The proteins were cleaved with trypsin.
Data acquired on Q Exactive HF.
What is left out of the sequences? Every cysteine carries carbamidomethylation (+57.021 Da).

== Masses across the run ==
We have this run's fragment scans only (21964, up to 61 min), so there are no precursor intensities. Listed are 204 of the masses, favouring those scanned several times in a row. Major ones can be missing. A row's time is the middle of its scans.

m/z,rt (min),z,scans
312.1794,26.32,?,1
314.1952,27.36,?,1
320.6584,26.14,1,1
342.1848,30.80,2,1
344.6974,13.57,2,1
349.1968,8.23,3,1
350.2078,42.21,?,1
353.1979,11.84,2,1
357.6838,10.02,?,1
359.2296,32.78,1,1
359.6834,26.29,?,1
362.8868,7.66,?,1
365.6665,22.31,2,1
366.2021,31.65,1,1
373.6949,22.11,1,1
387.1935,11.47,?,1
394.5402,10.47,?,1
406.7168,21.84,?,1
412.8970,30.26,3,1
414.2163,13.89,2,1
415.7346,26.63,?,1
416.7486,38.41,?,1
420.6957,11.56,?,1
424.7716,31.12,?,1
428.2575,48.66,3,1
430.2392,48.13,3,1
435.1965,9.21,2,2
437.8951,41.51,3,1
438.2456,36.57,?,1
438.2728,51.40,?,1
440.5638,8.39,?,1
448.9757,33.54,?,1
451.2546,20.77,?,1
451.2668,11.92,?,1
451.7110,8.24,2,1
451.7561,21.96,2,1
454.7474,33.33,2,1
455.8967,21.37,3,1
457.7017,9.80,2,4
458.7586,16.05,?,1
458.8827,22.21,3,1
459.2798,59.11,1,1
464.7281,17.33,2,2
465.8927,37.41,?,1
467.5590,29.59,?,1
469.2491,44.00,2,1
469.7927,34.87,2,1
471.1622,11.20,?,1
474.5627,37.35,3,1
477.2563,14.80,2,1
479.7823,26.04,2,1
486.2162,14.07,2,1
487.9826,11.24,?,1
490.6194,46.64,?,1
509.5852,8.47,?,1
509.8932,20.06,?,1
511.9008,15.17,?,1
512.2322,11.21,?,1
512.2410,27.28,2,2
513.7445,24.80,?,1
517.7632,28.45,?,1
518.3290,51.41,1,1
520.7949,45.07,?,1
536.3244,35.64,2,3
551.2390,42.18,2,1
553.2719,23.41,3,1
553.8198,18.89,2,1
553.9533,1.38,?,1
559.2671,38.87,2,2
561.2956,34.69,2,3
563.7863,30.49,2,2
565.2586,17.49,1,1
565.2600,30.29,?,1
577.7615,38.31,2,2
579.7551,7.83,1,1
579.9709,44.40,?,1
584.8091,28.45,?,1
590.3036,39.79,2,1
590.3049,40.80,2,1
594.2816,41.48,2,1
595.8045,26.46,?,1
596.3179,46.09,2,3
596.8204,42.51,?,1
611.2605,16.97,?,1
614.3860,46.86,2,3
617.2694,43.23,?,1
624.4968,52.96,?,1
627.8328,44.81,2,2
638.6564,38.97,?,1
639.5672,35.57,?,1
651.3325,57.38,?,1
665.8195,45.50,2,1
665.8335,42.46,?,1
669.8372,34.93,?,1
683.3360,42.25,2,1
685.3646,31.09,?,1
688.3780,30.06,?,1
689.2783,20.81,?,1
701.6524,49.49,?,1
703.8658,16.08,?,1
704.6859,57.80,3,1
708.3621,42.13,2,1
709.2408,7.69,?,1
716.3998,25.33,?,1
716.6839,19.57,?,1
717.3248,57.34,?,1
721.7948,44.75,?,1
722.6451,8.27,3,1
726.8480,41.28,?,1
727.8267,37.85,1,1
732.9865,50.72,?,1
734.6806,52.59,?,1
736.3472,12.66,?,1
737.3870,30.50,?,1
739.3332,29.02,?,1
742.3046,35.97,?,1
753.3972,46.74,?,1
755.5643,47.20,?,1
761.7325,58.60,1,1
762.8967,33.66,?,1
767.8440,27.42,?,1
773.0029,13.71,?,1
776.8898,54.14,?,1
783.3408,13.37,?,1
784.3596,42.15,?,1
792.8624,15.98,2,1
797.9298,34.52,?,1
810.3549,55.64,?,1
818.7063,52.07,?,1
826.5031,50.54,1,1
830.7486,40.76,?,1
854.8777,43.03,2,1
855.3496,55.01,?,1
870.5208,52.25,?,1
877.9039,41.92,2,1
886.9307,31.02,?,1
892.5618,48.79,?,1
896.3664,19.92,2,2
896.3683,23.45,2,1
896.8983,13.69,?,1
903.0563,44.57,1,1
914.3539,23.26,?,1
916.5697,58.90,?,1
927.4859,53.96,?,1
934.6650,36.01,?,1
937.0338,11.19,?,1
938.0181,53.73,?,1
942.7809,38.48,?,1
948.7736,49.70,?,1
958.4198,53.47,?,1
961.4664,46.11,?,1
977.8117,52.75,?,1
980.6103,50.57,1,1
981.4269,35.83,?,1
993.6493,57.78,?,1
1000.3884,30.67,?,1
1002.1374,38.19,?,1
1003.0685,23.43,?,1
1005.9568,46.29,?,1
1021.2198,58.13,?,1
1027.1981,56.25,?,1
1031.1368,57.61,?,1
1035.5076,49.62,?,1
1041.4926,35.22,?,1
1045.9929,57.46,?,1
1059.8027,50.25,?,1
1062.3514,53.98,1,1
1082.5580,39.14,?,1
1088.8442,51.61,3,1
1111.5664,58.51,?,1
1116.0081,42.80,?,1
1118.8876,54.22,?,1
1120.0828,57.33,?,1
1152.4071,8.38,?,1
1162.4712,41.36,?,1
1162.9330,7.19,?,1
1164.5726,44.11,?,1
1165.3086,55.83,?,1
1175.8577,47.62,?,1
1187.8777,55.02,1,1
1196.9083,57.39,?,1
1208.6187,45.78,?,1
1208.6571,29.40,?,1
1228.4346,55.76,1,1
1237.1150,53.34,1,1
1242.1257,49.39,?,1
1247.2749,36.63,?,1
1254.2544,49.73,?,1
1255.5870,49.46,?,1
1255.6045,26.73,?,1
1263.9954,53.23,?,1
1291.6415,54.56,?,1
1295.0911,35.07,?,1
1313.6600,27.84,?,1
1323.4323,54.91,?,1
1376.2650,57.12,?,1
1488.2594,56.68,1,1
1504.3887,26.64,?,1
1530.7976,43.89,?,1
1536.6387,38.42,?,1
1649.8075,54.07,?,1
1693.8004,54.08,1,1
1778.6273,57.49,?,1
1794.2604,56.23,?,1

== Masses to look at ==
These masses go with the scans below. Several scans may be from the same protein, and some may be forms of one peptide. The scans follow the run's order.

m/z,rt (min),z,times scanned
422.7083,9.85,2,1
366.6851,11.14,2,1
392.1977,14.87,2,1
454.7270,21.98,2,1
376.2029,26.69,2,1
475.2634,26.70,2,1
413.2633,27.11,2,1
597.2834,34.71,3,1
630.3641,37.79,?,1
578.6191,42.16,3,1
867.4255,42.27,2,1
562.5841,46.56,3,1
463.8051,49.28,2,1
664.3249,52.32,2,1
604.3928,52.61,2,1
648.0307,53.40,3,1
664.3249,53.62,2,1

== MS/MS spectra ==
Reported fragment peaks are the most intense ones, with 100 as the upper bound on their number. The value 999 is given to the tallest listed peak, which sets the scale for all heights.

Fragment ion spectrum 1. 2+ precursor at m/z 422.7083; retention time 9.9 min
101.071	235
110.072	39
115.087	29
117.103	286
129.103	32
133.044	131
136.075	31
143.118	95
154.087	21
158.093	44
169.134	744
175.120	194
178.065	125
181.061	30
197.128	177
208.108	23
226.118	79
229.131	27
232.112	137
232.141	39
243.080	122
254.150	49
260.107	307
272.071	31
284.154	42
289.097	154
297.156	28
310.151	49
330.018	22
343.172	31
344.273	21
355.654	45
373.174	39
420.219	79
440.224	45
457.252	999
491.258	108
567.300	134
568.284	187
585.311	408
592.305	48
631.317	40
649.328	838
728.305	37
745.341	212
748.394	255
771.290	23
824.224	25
Rank 1: VCQPQGR 0.99
Identified fragments:
- 457.252: y4
- 585.311: y5
- 260.107: b2
- 101.071: Q immonium
- 745.341: y6
- 175.120: y1
- 568.284: y5-NH3
- 232.112: a2
- 133.044: C(cam) immonium
- 440.224: y4-NH3
- 158.093: y1-NH3
- 373.174: y6++
- 232.141: y2
- 343.172: y3-NH3
- 229.131: y4++

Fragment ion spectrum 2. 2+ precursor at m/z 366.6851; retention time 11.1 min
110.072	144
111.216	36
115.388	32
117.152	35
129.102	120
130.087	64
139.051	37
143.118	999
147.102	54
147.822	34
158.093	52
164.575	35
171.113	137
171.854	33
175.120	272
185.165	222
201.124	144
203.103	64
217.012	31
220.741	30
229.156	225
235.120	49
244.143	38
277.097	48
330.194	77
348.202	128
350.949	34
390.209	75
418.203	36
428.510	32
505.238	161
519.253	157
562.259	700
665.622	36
Rank 1: GLGSNER 0.95
Identified fragments:
- 143.118: a2
- 562.259: y5
- 175.120: y1
- 505.238: y4
- 171.113: b2
- 158.093: y1-NH3
- 418.203: y3

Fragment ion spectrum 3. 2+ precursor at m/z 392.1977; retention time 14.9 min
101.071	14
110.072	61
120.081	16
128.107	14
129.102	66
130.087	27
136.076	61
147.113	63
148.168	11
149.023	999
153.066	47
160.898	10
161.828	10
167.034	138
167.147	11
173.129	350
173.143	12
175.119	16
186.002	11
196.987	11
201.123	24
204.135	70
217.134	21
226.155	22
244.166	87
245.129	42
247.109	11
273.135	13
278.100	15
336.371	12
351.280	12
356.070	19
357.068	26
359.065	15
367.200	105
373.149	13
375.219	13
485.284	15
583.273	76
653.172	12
Rank 1: TVTDYGK 0.90
Identified fragments:
- 173.129: a2
- 367.200: y3
- 583.273: y5
- 204.135: y2
- 129.102: y1-H2O
- 147.113: y1
- 136.076: Y immonium
- 130.087: y1-NH3
- 201.123: b2

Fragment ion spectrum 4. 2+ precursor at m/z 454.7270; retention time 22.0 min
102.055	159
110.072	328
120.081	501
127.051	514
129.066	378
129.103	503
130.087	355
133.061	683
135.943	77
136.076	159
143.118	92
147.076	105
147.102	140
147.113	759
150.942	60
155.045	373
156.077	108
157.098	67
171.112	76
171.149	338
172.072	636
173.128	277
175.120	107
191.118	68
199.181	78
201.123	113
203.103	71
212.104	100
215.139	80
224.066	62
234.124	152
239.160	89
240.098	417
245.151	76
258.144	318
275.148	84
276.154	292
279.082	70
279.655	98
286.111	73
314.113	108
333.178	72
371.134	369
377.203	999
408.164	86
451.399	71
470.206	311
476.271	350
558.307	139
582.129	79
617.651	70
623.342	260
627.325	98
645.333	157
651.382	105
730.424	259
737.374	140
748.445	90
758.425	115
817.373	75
Rank 1: GNNFVTEK 0.99
Identified fragments:
- 377.203: y3
- 147.113: y1
- 172.072: b2
- 129.103: y1-H2O
- 120.081: F immonium
- 155.045: b2-NH3
- 130.087: y1-NH3
- 476.271: y4
- 258.144: y2-H2O
- 276.154: y2
- 623.342: y5
- 102.055: E immonium
- 737.374: y6
- 286.111: b3

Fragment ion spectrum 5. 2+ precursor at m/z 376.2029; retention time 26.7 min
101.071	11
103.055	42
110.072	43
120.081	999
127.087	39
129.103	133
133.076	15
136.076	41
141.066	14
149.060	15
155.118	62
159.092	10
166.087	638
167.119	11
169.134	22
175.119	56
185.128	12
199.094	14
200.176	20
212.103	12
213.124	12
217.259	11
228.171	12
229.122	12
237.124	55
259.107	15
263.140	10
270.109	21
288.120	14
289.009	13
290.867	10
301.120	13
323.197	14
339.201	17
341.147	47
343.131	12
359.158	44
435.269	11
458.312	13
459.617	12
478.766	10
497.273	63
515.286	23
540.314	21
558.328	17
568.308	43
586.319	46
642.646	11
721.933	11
Rank 1: KVEGTAF 0.70; else something else 0.30
Identified fragments:
- 120.081: F immonium
- 166.087: y1
- 497.273: b5-H2O
- 237.124: y2
- 586.319: b6
- 359.158: int(EGTA)
- 568.308: b6-H2O
- 515.286: b5
- 270.109: int(EGT-H2O)
- 200.176: a2
- 558.328: a6
- 339.201: b3-H2O
- 288.120: int(EGT)
- 228.171: b2

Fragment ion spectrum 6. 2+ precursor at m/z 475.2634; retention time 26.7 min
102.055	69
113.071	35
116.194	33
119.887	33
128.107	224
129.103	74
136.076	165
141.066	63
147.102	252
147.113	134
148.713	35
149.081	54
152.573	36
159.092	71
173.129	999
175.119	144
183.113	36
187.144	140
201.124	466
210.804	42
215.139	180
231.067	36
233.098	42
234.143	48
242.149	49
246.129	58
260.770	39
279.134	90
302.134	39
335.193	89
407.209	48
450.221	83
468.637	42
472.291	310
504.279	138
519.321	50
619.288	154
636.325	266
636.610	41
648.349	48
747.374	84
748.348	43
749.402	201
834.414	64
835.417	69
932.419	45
Rank 1: VTISVDTSK 0.90
Identified fragments:
- 173.129: a2
- 201.124: b2
- 636.325: y6
- 749.402: y7
- 215.139: int(TI)
- 619.288: y6-NH3
- 187.144: int(TI-CO)
- 147.113: y1
- 335.193: y3
- 450.221: y4
- 129.103: y1-H2O
- 234.143: y2
- 302.134: int(SVD)
- 183.113: b2-H2O

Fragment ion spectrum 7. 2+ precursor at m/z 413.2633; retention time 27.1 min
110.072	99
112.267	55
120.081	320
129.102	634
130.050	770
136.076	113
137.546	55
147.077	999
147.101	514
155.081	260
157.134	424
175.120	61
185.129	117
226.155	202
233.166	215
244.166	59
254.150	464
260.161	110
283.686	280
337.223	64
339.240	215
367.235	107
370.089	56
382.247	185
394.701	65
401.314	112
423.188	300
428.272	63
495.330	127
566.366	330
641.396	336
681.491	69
Rank 1: unassigned

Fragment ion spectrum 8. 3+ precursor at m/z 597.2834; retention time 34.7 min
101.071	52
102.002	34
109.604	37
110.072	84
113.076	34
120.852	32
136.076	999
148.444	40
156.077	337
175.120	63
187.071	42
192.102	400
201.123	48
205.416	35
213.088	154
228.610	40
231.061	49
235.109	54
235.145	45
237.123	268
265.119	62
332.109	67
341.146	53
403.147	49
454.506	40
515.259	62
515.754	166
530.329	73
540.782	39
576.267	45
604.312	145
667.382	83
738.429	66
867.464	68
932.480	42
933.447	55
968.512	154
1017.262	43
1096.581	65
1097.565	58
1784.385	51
Rank 1: YTDDAQQTEAHLEIR 0.99
Identified fragments:
- 136.076: Y immonium
- 237.123: a2
- 968.512: y8
- 604.312: y10-NH3++
- 110.072: H immonium
- 667.382: y5
- 530.329: y4
- 867.464: y7
- 332.109: int(TDD)
- 738.429: y6
- 1096.581: y9
- 175.120: y1
- 265.119: b2
- 101.071: Q immonium
- 231.061: int(DD)
- 403.147: int(TDDA)
- 187.071: int(DA)

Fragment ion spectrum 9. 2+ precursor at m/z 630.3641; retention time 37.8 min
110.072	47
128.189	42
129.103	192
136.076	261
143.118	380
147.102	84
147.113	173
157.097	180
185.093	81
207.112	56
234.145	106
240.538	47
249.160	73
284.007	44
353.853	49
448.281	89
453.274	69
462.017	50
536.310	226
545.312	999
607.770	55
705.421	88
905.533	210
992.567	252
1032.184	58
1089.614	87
Rank 1: GLPSSIEKTISK 0.99
Identified fragments:
- 545.312: y10++
- 143.118: a2
- 992.567: y9
- 536.310: y10-H2O++
- 905.533: y8
- 129.103: y1-H2O
- 157.097: int(PS-CO)
- 147.113: y1
- 234.145: y2
- 448.281: y4
- 705.421: y6
- 1089.614: y10
- 185.093: int(PS)
- 453.274: y8++

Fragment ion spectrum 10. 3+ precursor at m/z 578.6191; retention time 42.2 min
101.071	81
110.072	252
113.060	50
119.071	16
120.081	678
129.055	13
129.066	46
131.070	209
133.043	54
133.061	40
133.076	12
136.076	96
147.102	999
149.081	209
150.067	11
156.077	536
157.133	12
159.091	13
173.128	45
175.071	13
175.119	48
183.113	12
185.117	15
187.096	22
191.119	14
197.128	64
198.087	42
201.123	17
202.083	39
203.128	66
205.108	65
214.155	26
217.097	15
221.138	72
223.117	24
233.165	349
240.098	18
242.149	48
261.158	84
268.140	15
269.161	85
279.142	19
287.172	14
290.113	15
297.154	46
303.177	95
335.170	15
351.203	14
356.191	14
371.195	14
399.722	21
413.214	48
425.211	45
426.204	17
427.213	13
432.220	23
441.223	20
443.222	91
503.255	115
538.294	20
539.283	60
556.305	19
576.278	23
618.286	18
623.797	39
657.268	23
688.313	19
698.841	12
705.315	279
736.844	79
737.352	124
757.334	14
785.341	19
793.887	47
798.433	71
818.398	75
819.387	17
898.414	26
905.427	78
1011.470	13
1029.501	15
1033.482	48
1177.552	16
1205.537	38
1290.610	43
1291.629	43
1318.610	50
Rank 1: FLCQRPDGALYGSLH 0.99
Identified fragments:
- 120.081: F immonium
- 156.077: y1
- 233.165: a2
- 110.072: H immonium
- 737.352: y13++
- 136.076: Y immonium
- 269.161: y2
- 261.158: b2
- 101.071: Q immonium
- 133.043: C(cam) immonium
- 242.149: int(GAL)
- 413.214: y4
- 793.887: y14++
- 576.278: y5
- 1029.501: y10
- 356.191: y3

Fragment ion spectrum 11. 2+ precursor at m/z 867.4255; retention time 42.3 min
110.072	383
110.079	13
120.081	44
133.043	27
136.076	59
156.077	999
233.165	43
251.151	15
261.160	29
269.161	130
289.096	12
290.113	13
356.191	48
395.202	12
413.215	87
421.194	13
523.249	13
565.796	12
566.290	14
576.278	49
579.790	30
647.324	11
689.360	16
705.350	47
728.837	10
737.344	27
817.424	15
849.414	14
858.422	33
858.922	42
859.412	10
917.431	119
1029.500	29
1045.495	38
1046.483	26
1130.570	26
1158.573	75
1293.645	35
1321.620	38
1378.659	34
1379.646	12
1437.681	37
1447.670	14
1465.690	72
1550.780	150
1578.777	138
Same neutral mass as scan 10, in a different charge state and at about the same time. Recurring here: that scan's b2, y1, y2, y3, y4, y5, y10 and y13++.
Rank 1: FLCQRPDGALYGSLH 0.99
Identified fragments:
- 156.077: y1
- 110.072: H immonium
- 1550.780: a14
- 1578.777: b14
- 269.161: y2
- 917.431: b7
- 413.215: y4
- 1158.573: b10
- 1465.690: b13
- 136.076: Y immonium
- 576.278: y5
- 356.191: y3
- 705.350: b5
- 120.081: F immonium
- 233.165: a2
- 858.922: parent-H2O++ 13C
- 1045.495: b9
- 1378.659: b12
- 858.422: parent-H2O++
- 579.790: b10++
- 261.160: b2
- 1029.500: y10
- 737.344: y13++
- 133.043: C(cam) immonium
- 689.360: y6
- 817.424: y8
- 251.151: y2-H2O
- 1447.670: b13-H2O
- 523.249: b9++
- 421.194: b3
- 289.096: int(CQ)
- 395.202: y4-H2O
- 728.837: y13-NH3++

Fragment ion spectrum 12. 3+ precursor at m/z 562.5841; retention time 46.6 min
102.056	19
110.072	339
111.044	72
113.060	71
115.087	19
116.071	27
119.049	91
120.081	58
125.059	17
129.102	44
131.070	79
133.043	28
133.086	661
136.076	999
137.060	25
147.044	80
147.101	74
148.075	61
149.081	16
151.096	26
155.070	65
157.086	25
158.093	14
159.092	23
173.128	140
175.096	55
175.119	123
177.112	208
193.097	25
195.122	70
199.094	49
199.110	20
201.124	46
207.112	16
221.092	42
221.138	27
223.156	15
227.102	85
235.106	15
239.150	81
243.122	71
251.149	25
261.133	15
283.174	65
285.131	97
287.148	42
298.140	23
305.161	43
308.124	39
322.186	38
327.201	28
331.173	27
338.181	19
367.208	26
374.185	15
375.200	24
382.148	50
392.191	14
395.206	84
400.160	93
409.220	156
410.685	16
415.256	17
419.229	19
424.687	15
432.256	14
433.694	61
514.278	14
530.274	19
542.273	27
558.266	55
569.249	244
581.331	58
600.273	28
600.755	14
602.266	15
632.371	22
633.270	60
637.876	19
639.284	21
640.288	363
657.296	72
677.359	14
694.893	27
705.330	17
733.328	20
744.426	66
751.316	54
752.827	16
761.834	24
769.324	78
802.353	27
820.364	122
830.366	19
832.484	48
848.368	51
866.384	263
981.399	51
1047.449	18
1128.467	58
Rank 1: YGSLHFDPEACSFR 0.99
Identified fragments:
- 136.076: Y immonium
- 640.288: y5
- 110.072: H immonium
- 866.384: y7
- 569.249: y4
- 409.220: y3
- 173.128: int(SL-CO)
- 175.119: y1
- 820.364: b7
- 285.131: y4++
- 400.160: int(HFD)
- 227.102: int(PE)
- 395.206: int(GSLH)
- 769.324: y6
- 433.694: y7++
- 633.270: y10++
- 120.081: F immonium
- 1128.467: y9
- 558.266: b5
- 751.316: y6-H2O
- 981.399: y8
- 848.368: y7-H2O
- 201.124: int(SL)
- 305.161: y2-NH3
- 221.092: b2
- 308.124: b3
- 322.186: y2
- 133.043: C(cam) immonium
- 802.353: b7-H2O
- 193.097: a2
- 251.149: int(LH)
- 761.834: y13++
- 298.140: int(PEA)
- 733.328: y12++
- 530.274: a5
- 338.181: int(SLH)
- 102.056: E immonium
- 705.330: b6
- 410.685: b7++
- 207.112: int(SF-CO)
- 752.827: y13-H2O++
- 235.106: int(SF)
- 424.687: y7-H2O++
- 223.156: int(LH-CO)
- 158.093: y1-NH3
- 392.191: y3-NH3

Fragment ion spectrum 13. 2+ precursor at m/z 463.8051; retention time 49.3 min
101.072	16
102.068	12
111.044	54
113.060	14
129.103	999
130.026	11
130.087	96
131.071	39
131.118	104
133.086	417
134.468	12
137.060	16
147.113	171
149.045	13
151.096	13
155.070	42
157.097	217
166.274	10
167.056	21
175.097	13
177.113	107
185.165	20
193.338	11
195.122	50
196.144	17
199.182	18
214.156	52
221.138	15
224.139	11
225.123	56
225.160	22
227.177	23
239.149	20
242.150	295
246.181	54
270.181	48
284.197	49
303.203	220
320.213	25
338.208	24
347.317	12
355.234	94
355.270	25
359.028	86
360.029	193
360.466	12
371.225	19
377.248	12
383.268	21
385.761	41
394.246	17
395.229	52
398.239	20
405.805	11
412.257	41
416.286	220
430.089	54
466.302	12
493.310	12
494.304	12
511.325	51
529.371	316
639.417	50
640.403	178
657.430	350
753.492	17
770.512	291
Rank 1: GVIQILGVK 0.99
Identified fragments:
- 129.103: a2
- 657.430: y6
- 529.371: y5
- 242.150: int(IQ)
- 770.512: y7
- 303.203: y3
- 416.286: y4
- 157.097: b2
- 640.403: y6-NH3
- 147.113: y1
- 130.087: y1-NH3
- 355.234: int(IQI)
- 246.181: y2
- 214.156: int(IQ-CO)
- 511.325: b5
- 284.197: int(ILG)
- 270.181: b3
- 412.257: int(QILG)
- 385.761: y7++
- 227.177: int(IL)
- 383.268: int(ILGV)
- 398.239: b4
- 199.182: int(IL-CO)
- 753.492: y7-NH3
- 101.072: Q immonium
- 493.310: b5-H2O
- 377.248: y7-NH3++

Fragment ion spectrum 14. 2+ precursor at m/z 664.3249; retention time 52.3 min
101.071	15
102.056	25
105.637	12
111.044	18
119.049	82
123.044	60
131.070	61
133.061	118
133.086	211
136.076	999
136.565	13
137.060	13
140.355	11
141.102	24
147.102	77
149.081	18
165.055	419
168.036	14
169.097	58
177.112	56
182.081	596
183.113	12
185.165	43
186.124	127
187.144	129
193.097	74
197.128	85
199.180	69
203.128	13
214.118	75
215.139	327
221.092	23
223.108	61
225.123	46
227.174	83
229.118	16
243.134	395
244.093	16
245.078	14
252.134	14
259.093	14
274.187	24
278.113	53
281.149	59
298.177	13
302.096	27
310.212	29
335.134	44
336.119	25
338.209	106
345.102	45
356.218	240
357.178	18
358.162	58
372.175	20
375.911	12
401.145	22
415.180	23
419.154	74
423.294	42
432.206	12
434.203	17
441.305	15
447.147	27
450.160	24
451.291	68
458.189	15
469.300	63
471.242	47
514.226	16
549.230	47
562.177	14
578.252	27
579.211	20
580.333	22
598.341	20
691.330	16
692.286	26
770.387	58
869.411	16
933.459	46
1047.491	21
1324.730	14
Rank 1: ELLLEDGYNVY 0.99
Identified fragments:
- 136.076: Y immonium
- 182.081: y1
- 243.134: b2
- 215.139: a2
- 356.218: b3
- 186.124: int(NV-CO)
- 338.209: b3-H2O
- 227.174: int(LL)
- 214.118: int(NV)
- 193.097: int(GY-CO)
- 199.180: int(LL-CO)
- 451.291: b4-H2O
- 469.300: b4
- 281.149: y2
- 358.162: int(LED)
- 770.387: b7
- 278.113: int(YN)
- 471.242: int(LLED)
- 933.459: b8
- 225.123: b2-H2O
- 335.134: int(GYN)
- 302.096: int(EDG)
- 336.119: int(DGY)
- 102.056: a1
- 450.160: int(DGYN)
- 221.092: int(GY)
- 415.180: int(LEDG)
- 580.333: b5-H2O
- 1047.491: b9
- 598.341: b5
- 434.203: int(GYNV)
- 441.305: a4
- 245.078: int(ED)

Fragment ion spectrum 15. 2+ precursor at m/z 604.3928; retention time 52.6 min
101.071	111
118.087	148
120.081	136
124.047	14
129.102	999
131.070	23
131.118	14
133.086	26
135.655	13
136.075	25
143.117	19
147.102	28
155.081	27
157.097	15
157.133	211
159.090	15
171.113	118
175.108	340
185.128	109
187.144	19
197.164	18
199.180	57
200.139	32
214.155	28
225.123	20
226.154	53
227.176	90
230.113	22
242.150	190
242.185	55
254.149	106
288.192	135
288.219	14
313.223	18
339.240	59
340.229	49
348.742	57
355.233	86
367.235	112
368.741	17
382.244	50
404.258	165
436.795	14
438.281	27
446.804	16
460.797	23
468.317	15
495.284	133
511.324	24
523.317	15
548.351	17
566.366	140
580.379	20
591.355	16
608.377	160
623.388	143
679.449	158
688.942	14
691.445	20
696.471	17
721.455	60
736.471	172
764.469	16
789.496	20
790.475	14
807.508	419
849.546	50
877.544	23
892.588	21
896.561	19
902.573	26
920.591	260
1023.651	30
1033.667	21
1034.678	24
Rank 1: ALKPGVIQILGV 0.99
Identified fragments:
- 807.508: b8
- 175.108: y2
- 920.591: b9
- 157.133: a2
- 404.258: b8++
- 608.377: int(PGVIQI)
- 679.449: b7
- 118.087: y1
- 566.366: b6
- 288.192: y3
- 367.235: int(PGVI)
- 101.071: Q immonium
- 185.128: b2
- 254.149: int(PGV)
- 355.233: int(IQI)
- 339.240: int(LKP)
- 382.244: int(KPGV)
- 340.229: b7++
- 1023.651: y10
- 902.573: b9-H2O
- 1034.678: b10 13C
- 460.797: b9++
- 1033.667: b10
- 789.496: b8-H2O
- 313.223: b3
- 548.351: b6-H2O
- 157.097: y2-H2O
- 468.317: int(IQIL)
- 790.475: b8-NH3

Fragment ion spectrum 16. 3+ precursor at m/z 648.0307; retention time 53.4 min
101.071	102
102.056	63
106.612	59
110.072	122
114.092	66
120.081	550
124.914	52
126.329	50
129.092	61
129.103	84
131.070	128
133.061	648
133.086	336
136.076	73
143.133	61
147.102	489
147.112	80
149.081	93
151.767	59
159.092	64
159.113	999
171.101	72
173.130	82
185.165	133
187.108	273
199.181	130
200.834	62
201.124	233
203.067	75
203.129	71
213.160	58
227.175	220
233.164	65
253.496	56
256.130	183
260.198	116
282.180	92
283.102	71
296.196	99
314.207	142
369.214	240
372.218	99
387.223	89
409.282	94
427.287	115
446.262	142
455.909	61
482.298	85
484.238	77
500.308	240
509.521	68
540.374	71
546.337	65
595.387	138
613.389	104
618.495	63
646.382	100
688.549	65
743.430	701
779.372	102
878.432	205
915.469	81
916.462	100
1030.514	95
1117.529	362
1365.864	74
Rank 1: SVSLIILVSDGDPTVGELK 0.99
Identified fragments:
- 159.113: a2
- 743.430: y7
- 1117.529: y11
- 187.108: b2
- 500.308: b5
- 369.214: b4-H2O
- 201.124: int(SL)
- 227.175: int(LI)
- 256.130: b3-H2O
- 314.207: int(SLI)
- 446.262: y4
- 595.387: b6-H2O
- 185.165: int(LV-CO)
- 199.181: int(LI-CO)
- 260.198: y2
- 613.389: b6
- 646.382: y6
- 372.218: y7++
- 296.196: int(SLI-H2O)
- 1030.514: y10
- 387.223: b4
- 482.298: b5-H2O
- 129.103: y1-H2O
- 173.130: int(SL-CO)
- 915.469: y9
- 147.112: y1
- 484.238: int(PTVGE)
- 203.067: int(SD)
- 102.056: E immonium
- 213.160: int(LV)

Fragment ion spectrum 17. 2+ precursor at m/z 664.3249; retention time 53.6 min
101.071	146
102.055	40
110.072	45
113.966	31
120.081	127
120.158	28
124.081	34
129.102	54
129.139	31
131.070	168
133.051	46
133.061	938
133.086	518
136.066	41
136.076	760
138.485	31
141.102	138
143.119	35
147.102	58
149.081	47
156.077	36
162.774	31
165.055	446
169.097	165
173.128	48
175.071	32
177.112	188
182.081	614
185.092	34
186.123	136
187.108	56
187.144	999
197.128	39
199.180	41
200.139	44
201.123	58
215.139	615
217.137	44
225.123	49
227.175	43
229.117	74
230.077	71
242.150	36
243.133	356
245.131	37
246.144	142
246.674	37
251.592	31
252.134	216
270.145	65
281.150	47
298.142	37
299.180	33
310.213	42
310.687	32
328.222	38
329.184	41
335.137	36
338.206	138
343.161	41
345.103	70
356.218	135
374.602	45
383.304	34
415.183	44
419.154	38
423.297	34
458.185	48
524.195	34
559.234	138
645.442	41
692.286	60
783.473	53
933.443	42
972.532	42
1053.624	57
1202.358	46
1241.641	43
Same precursor as scan 14. Shared peaks include that scan's b2, b3, y1 and y2.
Rank 1: ELLLEDGYNVY 0.99
Identified fragments:
- 136.076: Y immonium
- 215.139: a2
- 182.081: y1
- 243.133: b2
- 338.206: b3-H2O
- 356.218: b3
- 225.123: b2-H2O
- 281.150: y2
- 415.183: int(LEDG)
- 102.055: a1
- 328.222: a3
- 335.137: int(GYN)

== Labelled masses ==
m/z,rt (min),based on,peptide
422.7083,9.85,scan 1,VCQPQGR
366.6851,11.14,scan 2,GLGSNER
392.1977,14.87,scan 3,TVTDYGK
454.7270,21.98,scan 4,GNNFVTEK
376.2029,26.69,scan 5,KVEGTAF (uncertain)
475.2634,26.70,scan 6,VTISVDTSK
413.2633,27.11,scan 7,no label
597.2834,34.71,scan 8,YTDDAQQTEAHLEIR
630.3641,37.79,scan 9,GLPSSIEKTISK
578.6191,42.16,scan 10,FLCQRPDGALYGSLH
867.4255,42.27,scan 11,FLCQRPDGALYGSLH
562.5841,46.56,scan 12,YGSLHFDPEACSFR
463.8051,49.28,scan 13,GVIQILGVK
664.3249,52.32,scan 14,ELLLEDGYNVY
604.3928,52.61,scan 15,ALKPGVIQILGV
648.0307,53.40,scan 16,SVSLIILVSDGDPTVGELK
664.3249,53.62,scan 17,ELLLEDGYNVY